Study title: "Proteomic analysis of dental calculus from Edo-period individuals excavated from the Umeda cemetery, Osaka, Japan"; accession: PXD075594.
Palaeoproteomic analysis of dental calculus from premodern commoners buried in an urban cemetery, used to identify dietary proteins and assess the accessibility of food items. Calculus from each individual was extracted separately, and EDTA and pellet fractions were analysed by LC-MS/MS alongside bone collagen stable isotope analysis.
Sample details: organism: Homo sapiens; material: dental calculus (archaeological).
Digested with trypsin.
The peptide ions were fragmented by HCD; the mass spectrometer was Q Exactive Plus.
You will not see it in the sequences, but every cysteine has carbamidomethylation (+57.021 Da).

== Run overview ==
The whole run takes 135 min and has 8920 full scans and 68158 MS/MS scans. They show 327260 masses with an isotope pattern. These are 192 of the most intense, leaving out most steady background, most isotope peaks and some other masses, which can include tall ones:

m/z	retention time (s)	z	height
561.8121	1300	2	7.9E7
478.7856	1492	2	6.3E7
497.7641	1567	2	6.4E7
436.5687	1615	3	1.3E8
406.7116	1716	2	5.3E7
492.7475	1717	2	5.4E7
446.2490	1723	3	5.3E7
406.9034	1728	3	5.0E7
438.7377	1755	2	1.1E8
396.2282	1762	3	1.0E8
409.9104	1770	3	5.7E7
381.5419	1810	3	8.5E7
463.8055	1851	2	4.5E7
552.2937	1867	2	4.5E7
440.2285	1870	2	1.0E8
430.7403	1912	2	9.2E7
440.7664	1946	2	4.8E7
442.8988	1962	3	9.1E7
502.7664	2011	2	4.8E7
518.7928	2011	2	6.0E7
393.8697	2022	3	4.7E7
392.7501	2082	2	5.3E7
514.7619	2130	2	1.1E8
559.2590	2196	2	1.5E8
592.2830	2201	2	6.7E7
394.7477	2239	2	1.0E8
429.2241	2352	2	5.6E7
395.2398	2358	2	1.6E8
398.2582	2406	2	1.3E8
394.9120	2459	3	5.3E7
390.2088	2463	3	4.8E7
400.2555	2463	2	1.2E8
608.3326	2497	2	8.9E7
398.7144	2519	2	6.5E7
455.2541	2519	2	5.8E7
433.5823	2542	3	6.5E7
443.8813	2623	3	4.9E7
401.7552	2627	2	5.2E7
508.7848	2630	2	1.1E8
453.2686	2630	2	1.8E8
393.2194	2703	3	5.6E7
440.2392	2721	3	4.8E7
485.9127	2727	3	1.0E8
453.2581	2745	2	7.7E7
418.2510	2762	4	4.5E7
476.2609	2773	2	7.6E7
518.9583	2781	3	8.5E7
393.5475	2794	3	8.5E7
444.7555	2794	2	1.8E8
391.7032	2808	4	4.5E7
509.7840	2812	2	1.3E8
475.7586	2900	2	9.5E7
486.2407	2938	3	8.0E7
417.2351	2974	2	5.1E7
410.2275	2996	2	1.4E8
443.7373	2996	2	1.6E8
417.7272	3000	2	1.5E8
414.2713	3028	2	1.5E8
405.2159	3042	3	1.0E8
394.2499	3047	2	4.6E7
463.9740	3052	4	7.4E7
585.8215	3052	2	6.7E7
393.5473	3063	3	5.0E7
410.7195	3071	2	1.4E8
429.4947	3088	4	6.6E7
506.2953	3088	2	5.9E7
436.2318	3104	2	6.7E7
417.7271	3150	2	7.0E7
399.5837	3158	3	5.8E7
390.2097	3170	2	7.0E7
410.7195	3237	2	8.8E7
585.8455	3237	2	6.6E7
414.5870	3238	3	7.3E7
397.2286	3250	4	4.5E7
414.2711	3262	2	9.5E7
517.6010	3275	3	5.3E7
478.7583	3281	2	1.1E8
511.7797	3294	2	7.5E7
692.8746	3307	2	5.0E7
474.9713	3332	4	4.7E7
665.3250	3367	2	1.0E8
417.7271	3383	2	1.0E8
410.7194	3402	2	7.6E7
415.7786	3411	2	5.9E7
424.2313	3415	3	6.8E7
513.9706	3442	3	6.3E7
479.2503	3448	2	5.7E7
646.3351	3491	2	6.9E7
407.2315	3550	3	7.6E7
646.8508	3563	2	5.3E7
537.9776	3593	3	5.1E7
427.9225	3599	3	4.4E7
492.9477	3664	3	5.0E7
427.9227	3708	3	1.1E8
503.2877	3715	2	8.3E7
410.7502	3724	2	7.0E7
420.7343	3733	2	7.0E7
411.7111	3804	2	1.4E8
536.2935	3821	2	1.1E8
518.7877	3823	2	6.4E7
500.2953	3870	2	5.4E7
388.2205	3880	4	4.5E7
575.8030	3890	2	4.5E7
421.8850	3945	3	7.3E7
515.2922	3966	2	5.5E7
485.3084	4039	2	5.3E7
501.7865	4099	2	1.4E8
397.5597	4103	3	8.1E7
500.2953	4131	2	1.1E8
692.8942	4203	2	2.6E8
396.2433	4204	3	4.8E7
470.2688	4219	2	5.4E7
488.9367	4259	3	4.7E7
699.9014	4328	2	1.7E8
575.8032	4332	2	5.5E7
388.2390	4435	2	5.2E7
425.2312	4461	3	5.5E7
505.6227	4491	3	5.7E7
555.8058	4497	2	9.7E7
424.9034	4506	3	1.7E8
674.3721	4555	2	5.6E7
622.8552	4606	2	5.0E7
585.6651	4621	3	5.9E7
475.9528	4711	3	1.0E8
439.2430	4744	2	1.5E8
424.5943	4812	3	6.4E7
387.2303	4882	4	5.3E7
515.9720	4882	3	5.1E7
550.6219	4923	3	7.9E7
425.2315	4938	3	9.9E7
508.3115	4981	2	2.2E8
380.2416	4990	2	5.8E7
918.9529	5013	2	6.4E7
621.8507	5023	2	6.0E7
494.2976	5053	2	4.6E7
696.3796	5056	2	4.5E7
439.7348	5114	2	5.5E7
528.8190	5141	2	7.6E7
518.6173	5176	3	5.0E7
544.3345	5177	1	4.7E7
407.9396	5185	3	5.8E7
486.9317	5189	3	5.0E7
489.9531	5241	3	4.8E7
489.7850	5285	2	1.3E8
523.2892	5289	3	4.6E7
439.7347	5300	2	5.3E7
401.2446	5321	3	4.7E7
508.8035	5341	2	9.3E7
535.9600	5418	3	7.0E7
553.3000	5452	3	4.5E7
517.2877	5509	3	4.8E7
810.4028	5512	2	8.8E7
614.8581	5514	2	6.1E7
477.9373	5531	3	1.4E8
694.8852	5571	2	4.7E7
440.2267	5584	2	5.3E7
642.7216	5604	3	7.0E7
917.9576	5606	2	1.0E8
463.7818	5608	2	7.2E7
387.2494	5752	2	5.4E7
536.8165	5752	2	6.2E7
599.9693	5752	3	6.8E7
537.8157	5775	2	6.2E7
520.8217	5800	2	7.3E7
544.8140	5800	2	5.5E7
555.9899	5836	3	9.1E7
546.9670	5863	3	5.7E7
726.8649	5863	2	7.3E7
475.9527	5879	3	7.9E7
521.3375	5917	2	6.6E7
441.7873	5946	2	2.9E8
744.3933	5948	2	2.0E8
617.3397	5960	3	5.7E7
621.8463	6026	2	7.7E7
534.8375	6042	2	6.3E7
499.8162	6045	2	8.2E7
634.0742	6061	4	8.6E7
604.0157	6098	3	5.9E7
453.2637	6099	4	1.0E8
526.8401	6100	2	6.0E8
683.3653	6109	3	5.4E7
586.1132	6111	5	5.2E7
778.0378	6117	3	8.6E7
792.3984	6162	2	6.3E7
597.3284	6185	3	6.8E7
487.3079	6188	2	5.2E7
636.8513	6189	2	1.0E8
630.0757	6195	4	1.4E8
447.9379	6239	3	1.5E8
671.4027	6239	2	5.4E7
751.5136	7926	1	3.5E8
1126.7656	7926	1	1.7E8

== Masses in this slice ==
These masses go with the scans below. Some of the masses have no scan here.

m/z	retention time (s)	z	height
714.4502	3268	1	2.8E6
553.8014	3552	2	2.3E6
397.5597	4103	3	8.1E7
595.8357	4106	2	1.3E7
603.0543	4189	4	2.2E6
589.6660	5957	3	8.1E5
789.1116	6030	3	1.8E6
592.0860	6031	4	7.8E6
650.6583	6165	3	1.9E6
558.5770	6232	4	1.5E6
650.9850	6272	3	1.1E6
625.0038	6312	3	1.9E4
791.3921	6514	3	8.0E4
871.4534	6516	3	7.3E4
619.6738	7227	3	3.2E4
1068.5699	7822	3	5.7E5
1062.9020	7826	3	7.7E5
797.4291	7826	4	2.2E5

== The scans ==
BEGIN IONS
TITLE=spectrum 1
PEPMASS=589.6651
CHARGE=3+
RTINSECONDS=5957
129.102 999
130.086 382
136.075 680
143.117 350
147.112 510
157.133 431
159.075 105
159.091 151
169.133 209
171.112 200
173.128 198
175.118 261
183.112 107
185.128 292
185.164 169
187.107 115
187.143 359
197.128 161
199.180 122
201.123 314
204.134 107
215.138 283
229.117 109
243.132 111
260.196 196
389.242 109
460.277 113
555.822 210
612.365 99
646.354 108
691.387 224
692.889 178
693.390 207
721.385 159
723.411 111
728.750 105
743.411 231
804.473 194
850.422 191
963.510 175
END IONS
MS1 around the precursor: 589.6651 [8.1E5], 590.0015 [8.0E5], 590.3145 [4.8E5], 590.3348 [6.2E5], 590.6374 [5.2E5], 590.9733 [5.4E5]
Proposed peptide: LAVVHNGIIENFAELK - 0.99
Fragment ions: y1 = 147.112, y2 = 260.196, y3 = 389.242, y4 = 460.277, y6 = 721.385, y7 = 850.422, y8 = 963.510, b2 = 185.128, b7 = 691.387, b8 = 804.473, y1-H2O = 129.102, y1-NH3 = 130.086, a2 = 157.133

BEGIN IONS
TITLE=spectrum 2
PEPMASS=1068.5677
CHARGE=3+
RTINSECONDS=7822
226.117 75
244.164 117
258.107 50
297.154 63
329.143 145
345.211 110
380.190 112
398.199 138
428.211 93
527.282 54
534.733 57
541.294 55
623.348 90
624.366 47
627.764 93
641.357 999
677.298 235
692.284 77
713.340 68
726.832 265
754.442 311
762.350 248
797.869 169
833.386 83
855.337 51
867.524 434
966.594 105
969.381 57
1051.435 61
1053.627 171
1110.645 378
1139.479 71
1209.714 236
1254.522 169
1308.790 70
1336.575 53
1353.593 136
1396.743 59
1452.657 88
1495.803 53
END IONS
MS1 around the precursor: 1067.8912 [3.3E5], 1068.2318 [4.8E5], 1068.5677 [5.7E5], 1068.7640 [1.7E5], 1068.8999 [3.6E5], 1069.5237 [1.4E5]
Proposed peptide: TLM(+15.99)SNEYNVADVVAAADLVVGSVLIPGAATPK isolated at M+2 - 0.90
Fragment ions: y2 = 244.164, y3 = 345.211, y7 = 641.357, y8 = 754.442, y9 = 867.524, y10 = 966.594, y11 = 1053.627, y12 = 1110.645, y13 = 1209.714, y14 = 1308.790, b6 = 692.284, b11 = 1254.522, b12 = 1353.593, b13 = 1452.657, y6-NH3 = 527.282, y7-H2O = 623.348, b9-NH3 = 1051.435, b12-NH3 = 1336.575, PGA internal = 226.117, AAD internal = 258.107, PGAA internal = 297.154, AAAD internal = 329.143, PGAAT internal = 398.199

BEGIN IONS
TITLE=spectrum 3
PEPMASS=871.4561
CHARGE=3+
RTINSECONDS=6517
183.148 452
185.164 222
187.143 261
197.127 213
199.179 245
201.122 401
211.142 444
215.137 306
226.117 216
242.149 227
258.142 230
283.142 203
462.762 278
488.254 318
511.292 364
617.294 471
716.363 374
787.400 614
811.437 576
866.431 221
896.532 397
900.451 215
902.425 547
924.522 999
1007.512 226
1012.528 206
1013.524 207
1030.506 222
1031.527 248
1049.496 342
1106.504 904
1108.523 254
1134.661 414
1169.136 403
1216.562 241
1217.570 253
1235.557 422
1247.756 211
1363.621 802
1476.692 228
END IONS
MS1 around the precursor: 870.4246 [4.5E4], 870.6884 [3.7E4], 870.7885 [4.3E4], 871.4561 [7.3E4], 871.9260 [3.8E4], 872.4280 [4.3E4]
Proposed peptide: ARPSVTAQLPLLGAEGFDAVENQAR isolated at M+2 - 0.90
Fragment ions: y4 = 488.254, y5 = 617.294, y6 = 716.363, y7 = 787.400, y8 = 902.425, y9 = 1049.496, y10 = 1106.504, y11 = 1235.557, y13 = 1363.621, y14 = 1476.692, y17++ = 900.451, b5 = 511.292, b8 = 811.437, b9 = 924.522, b9++ = 462.762, b11 = 1134.661, b12 = 1247.756, LP-CO internal = 183.148, VT internal = 201.122, LP internal = 211.142, QL internal = 242.149

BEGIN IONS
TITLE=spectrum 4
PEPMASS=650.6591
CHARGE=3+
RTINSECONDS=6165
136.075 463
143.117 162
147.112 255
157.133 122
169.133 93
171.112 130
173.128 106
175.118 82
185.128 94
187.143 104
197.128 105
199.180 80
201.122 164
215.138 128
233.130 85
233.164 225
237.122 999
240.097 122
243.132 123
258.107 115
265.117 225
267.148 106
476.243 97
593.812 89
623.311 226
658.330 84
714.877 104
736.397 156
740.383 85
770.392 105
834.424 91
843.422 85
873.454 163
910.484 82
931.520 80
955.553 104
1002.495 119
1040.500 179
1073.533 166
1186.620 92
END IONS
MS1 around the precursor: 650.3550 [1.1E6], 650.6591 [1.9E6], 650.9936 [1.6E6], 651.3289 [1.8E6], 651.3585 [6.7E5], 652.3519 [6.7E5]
Proposed peptide: TYEQLELAEHIFGNSAK - 0.99
Fragment ions: y1 = 147.112, y5 = 476.243, y6 = 623.311, y7 = 736.397, y8 = 873.454, y9 = 1002.495, y10 = 1073.533, y11 = 1186.620, y11++ = 593.812, y12++ = 658.330, y13++ = 714.877, y15++ = 843.422, b2 = 265.117, y2-NH3 = 201.122, y14-NH3++ = 770.392, y15-H2O++ = 834.424, a2 = 237.122, LA-CO internal = 157.133, LA internal = 185.128, LE-CO internal = 215.138, EQ-H2O internal = 240.097, LE internal = 243.132, EQ internal = 258.107, imm. Y = 136.075

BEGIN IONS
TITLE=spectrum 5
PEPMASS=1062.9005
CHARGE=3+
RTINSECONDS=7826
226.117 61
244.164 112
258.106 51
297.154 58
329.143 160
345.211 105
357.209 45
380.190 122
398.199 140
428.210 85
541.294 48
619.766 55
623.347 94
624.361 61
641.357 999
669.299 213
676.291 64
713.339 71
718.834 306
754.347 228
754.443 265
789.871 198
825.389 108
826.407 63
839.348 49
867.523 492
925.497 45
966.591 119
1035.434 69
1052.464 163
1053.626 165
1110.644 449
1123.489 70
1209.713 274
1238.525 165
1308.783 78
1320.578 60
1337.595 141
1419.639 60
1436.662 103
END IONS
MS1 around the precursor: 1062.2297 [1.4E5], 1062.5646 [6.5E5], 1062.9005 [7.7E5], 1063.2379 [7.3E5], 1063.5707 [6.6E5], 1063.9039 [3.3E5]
Proposed peptide: TLMSNEYNVADVVAAADLVVGSVLIPGAATPK isolated at M+1 - 0.99
Fragment ions: y2 = 244.164, y3 = 345.211, y7 = 641.357, y8 = 754.443, y9 = 867.523, y10 = 966.591, y11 = 1053.626, y12 = 1110.644, y13 = 1209.713, y14 = 1308.783, b6 = 676.291, b7 = 839.348, b9 = 1052.464, b11 = 1238.525, b12 = 1337.595, b13 = 1436.662, y7-H2O = 623.347, b9-NH3 = 1035.434, b12-NH3 = 1320.578, b13-NH3 = 1419.639, PGA internal = 226.117, AAD internal = 258.106, PGAA internal = 297.154, AAAD internal = 329.143, GSVL internal = 357.209, PGAAT internal = 398.199

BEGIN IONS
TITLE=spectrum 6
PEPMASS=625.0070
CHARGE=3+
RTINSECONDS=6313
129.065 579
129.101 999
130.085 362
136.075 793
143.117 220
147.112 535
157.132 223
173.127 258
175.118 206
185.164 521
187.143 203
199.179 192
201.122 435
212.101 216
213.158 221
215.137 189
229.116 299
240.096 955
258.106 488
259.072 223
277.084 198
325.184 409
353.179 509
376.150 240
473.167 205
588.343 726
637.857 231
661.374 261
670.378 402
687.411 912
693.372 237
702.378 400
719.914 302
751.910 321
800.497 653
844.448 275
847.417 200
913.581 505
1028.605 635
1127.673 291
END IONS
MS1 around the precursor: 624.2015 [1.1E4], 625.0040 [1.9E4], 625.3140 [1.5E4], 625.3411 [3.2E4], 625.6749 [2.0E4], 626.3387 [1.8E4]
Proposed peptide: EQIVEM(+15.99)VDLLVGRVEK - 0.99
Fragment ions: y1 = 147.112, y5 = 588.343, y6 = 687.411, y7 = 800.497, y8 = 913.581, y9 = 1028.605, y10 = 1127.673, y11++ = 637.857, y12++ = 702.378, y13++ = 751.910, b2 = 258.106, y1-H2O = 129.101, y1-NH3 = 130.085, y6-NH3 = 670.378, y12-H2O++ = 693.372, y13-CH4SO++ = 719.914, b2-H2O = 240.096, b3-H2O = 353.179, IV-CO internal = 185.164, VE-CO internal = 201.122, IV internal = 213.158, VE internal = 229.116, EM(+15.99)-H2O internal = 259.072, EM(+15.99) internal = 277.084, VEM(+15.99) internal = 376.150

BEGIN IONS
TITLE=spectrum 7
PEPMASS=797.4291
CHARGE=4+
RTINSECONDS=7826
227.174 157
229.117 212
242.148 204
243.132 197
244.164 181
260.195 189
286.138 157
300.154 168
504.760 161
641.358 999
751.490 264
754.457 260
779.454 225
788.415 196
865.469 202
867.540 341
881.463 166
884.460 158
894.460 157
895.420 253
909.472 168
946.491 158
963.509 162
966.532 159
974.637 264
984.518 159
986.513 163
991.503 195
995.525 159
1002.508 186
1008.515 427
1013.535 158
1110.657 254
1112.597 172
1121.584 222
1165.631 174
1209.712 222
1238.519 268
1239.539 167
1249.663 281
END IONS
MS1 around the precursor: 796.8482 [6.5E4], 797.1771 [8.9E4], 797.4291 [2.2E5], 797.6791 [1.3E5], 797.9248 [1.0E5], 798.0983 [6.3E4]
Proposed peptide: TLMSNEYNVADVVAAADLVVGSVLIPGAATPK isolated at M+1 - 0.60 or something else - 0.40
Fragment ions: y2 = 244.164, y7 = 641.358, y8 = 754.457, y9 = 867.540, y12 = 1110.657, y13 = 1209.712, b11 = 1238.519, y25-NH3++ = 1165.631, VAA internal = 242.148, VAD internal = 286.138, ADL internal = 300.154

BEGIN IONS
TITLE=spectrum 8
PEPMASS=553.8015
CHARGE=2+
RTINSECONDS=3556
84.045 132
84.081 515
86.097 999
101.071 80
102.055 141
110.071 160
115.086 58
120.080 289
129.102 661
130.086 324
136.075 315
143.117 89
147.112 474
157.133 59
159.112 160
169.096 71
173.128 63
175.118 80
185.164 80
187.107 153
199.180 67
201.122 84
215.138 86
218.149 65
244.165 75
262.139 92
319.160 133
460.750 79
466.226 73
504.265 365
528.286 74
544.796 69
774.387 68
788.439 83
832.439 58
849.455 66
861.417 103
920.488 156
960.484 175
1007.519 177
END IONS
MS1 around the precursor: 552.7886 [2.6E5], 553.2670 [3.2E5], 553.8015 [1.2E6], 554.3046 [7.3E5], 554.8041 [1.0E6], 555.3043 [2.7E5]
Proposed peptide: VSANRLFGDK - 0.99
Fragment ions: y1 = 147.112, y2 = 262.139, y3 = 319.160, y4 = 466.226, y7 = 849.455, y8 = 920.488, y8++ = 460.750, y9 = 1007.519, y9++ = 504.265, b2 = 187.107, b5 = 528.286, b7 = 788.439, b9 = 960.484, y1-H2O = 129.102, y1-NH3 = 130.086, b2-H2O = 169.096, a2 = 159.112, p-H2O++ = 544.796, imm. K-NH3 = 84.081, imm. L/I = 86.097, imm. F = 120.080

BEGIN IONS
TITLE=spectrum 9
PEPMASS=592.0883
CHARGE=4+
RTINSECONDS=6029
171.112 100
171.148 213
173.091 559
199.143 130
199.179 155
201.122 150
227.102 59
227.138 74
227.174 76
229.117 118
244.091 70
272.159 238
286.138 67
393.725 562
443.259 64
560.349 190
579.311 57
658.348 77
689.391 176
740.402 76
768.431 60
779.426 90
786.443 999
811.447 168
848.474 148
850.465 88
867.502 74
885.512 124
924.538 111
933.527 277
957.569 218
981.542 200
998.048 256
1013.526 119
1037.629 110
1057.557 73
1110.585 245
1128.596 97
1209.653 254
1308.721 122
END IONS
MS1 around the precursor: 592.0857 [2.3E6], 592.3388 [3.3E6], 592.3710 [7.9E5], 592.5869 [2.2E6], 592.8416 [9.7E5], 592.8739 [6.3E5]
Proposed peptide: TAVVEGLAQRIVAGDVPESLRGK - 0.99
Fragment ions: y5 = 560.349, y6 = 689.391, y7 = 786.443, y7++ = 393.725, y8 = 885.512, y8++ = 443.259, y10 = 1057.557, y11 = 1128.596, y16++ = 848.474, y18++ = 933.527, y19++ = 998.048, b2 = 173.091, b3 = 272.159, b22+++ = 740.402, y7-H2O = 768.431, y8-H2O = 867.502, y11-H2O = 1110.585, y12-H2O = 1209.653, AV internal = 171.112, VV-CO internal = 171.148, VV internal = 199.143, SL internal = 201.122, PE internal = 227.102, VE internal = 229.117, AGD internal = 244.091, VEG internal = 286.138

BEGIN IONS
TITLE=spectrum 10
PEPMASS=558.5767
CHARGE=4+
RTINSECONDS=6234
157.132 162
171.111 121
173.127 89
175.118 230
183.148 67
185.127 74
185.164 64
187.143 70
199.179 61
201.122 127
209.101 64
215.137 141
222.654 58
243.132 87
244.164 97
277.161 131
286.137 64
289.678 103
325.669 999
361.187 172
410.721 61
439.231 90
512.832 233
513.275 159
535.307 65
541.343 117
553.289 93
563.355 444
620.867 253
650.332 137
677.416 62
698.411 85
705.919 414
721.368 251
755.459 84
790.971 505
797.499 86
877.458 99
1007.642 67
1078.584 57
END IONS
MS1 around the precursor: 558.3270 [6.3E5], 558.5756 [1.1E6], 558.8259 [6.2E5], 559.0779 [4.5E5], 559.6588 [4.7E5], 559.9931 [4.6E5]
Proposed peptide: HARIGN(+0.98)AVGLDTPLSALRVLR isolated at M+1 - 0.90
Fragment ions: y1 = 175.118, y9++ = 512.832, y10++ = 563.355, y11++ = 620.867, y12++ = 677.416, y13++ = 705.919, y14++ = 755.459, y15++ = 790.971, y20+++ = 698.411, b2 = 209.101, b5 = 535.307, b6 = 650.332, b6++ = 325.669, b7 = 721.368, b7++ = 361.187, b8++ = 410.721, b9 = 877.458, b9++ = 439.231, b11++ = 553.289, y7-NH3 = 797.499, AL-CO internal = 157.132, IG internal = 171.111, LS-CO internal = 173.127, AL internal = 185.127, LS internal = 201.122, IGN(+0.98) internal = 286.137

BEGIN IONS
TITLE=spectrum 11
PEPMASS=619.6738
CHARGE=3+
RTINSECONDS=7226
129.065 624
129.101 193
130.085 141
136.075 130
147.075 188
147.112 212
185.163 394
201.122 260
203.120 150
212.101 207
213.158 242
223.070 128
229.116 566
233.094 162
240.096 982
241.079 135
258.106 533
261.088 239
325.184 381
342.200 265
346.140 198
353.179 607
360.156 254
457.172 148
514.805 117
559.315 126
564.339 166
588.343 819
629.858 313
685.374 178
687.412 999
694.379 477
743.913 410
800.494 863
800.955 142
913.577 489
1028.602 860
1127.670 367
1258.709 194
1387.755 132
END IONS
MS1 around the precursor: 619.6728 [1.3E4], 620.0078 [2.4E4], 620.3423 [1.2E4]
Relative to scan 6, this peptide measures about 16.00 Da lighter. Recurring here: that scan's b2, y1, y5, y6, y7, y8, y9 and y10. Shifted by that mass, divided by the ion's charge: that scan's y11++ to 629.858, y12++ to 694.379, y13++ to 743.913.
Proposed peptide: EQIVEMVDLLVGRVEK - 0.99
Fragment ions: y1 = 147.112, y5 = 588.343, y6 = 687.412, y7 = 800.494, y8 = 913.577, y9 = 1028.602, y9++ = 514.805, y10 = 1127.670, y10++ = 564.339, y11 = 1258.709, y11++ = 629.858, y12 = 1387.755, y12++ = 694.379, y13++ = 743.913, b2 = 258.106, y1-H2O = 129.101, y1-NH3 = 130.085, y12-H2O++ = 685.374, b2-H2O = 240.096, b2-NH3 = 241.079, b3-H2O = 353.179, IV-CO internal = 185.163, VE-CO internal = 201.122, IV internal = 213.158, VE internal = 229.116, EM-CO internal = 233.094, EM internal = 261.088, IVE internal = 342.200, MVD internal = 346.140, VEM internal = 360.156

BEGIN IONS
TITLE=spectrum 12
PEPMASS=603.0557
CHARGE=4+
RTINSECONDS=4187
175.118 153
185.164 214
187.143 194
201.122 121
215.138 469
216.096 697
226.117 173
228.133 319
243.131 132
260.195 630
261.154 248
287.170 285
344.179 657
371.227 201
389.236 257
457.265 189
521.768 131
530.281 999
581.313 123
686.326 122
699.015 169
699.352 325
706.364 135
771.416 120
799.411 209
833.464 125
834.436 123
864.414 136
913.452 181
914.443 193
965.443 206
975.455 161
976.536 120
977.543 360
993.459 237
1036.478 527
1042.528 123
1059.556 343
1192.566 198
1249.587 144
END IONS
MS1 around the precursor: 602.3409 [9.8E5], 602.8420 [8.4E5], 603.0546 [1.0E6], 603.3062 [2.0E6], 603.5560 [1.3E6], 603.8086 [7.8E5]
Proposed peptide: TGGVAFRAPYQSDPEMRTAINK - 0.60 or something else - 0.40
Fragment ions: y2 = 261.154, y7 = 833.464, y9 = 1059.556, y9++ = 530.281, y18+++ = 699.015, b3 = 216.096, y9-NH3 = 1042.528, y9-NH3++ = 521.768, GVA internal = 228.133, PEMRTA internal = 686.326, y18+++ M+1 = 699.352

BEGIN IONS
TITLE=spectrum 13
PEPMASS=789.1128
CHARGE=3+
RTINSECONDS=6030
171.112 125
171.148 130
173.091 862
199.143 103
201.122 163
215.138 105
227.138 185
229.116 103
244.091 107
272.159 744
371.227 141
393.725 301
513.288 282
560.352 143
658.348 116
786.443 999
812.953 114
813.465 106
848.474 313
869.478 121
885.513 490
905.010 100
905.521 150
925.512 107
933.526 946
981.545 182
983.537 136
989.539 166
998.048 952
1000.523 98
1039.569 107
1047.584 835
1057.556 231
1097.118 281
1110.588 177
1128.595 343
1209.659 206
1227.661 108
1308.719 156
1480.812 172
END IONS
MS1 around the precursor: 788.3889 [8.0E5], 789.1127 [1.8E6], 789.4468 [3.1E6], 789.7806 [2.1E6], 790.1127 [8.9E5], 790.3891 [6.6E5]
The same neutral mass as scan 9, at another charge and at about the same time. The peaks in common include that scan's y7, y7++, y8, y10, y11, y16++, y18++ and y19++.
Proposed peptide: TAVVEGLAQRIVAGDVPESLRGK - 0.99
Fragment ions: y5 = 560.352, y7 = 786.443, y7++ = 393.725, y8 = 885.513, y10 = 1057.556, y11 = 1128.595, y12 = 1227.661, y15++ = 812.953, y16++ = 848.474, y17++ = 905.010, y18++ = 933.526, y19++ = 998.048, y20++ = 1047.584, y21++ = 1097.118, b2 = 173.091, b3 = 272.159, b4 = 371.227, b10++ = 513.288, b15 = 1480.812, y11-H2O = 1110.588, y12-H2O = 1209.659, y19-NH3++ = 989.539, AV internal = 171.112, VV-CO internal = 171.148, VV internal = 199.143, SL internal = 201.122, VE internal = 229.116, AGD internal = 244.091

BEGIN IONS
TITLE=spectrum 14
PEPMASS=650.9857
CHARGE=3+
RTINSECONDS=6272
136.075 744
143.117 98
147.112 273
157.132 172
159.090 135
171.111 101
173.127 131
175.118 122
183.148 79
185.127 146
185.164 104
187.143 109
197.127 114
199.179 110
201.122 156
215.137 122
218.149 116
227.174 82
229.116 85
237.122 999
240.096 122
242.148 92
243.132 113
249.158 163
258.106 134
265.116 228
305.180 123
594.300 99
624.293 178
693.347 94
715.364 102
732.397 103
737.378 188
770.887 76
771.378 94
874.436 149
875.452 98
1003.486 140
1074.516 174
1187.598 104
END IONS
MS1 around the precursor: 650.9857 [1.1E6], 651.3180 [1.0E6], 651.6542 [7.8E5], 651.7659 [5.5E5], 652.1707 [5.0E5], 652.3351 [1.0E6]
Compared with scan 4, this peptide measures about 0.98 Da heavier. The peaks in common include that scan's b2 and y1. Moved by the same mass: that scan's y6 to 624.293, y7 to 737.378, y8 to 874.436, y9 to 1003.486, y10 to 1074.516.
Proposed peptide: TYEQLELAEHIFGN(+0.98)SAK - 0.95
Fragment ions: y1 = 147.112, y2 = 218.149, y3 = 305.180, y6 = 624.293, y7 = 737.378, y8 = 874.436, y9 = 1003.486, y10 = 1074.516, y11 = 1187.598, y11++ = 594.300, y13++ = 715.364, b2 = 265.116, y2-NH3 = 201.122, y14-NH3++ = 770.887, a2 = 237.122, LA-CO internal = 157.132, LA internal = 185.127, LE-CO internal = 215.137, EQ-H2O internal = 240.096, QL internal = 242.148, LE internal = 243.132, EQ internal = 258.106, imm. Y = 136.075

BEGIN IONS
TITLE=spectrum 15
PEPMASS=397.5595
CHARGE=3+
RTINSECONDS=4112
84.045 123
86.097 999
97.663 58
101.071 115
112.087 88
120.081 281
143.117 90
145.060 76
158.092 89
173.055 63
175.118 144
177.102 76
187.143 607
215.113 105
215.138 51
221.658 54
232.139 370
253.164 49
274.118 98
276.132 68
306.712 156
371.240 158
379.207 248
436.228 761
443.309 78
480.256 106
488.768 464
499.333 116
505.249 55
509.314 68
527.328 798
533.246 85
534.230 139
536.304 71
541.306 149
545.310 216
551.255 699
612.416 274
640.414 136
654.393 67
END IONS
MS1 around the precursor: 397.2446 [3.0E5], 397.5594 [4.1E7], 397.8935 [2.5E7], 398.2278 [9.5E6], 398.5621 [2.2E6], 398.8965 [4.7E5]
Proposed peptide: TIRVGIN(+0.98)GFGR - 0.99
Fragment ions: y1 = 175.118, y2 = 232.139, y3 = 379.207, y4 = 436.228, y5 = 551.255, y5++ = 276.132, y9++ = 488.768, y10++ = 545.310, b2 = 215.138, b3 = 371.240, b5 = 527.328, b6 = 640.414, y1-NH3 = 158.092, y2-NH3 = 215.113, y5-NH3 = 534.230, y9-NH3++ = 480.256, b5-H2O = 509.314, a2 = 187.143, a5 = 499.333, a6 = 612.416, N(+0.98)G-CO internal = 145.060, N(+0.98)G internal = 173.055, imm. L/I = 86.097, imm. R-NH3 = 112.087, imm. F = 120.081

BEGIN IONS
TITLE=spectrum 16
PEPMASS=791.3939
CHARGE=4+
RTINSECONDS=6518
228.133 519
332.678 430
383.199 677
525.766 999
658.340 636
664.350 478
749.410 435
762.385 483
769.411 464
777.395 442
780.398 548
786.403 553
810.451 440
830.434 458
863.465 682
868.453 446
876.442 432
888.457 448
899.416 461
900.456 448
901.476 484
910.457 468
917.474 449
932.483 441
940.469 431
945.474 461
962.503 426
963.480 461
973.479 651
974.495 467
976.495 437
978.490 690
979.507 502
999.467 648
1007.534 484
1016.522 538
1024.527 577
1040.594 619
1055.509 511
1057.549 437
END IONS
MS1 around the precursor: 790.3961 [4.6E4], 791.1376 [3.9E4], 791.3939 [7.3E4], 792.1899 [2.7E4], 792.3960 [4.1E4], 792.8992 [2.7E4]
Proposed peptide: no reliable match

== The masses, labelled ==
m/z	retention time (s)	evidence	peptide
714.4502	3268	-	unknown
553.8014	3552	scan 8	VSANRLFGDK
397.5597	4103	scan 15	TIRVGIN(+0.98)GFGR
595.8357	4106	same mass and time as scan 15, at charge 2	TIRVGIN(+0.98)GFGR
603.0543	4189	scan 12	TGGVAFRAPYQSDPEMRTAINK (uncertain)
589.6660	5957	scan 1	LAVVHNGIIENFAELK
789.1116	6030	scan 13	TAVVEGLAQRIVAGDVPESLRGK
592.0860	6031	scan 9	TAVVEGLAQRIVAGDVPESLRGK
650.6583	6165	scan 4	TYEQLELAEHIFGNSAK
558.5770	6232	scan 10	HARIGN(+0.98)AVGLDTPLSALRVLR isolated at M+1
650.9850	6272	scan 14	TYEQLELAEHIFGN(+0.98)SAK
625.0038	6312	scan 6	EQIVEM(+15.99)VDLLVGRVEK
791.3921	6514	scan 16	unknown
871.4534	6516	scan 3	ARPSVTAQLPLLGAEGFDAVENQAR isolated at M+2
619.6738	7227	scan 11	EQIVEMVDLLVGRVEK
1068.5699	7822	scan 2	TLM(+15.99)SNEYNVADVVAAADLVVGSVLIPGAATPK isolated at M+2
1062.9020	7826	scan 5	TLMSNEYNVADVVAAADLVVGSVLIPGAATPK isolated at M+1
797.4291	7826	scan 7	TLMSNEYNVADVVAAADLVVGSVLIPGAATPK isolated at M+1 (uncertain)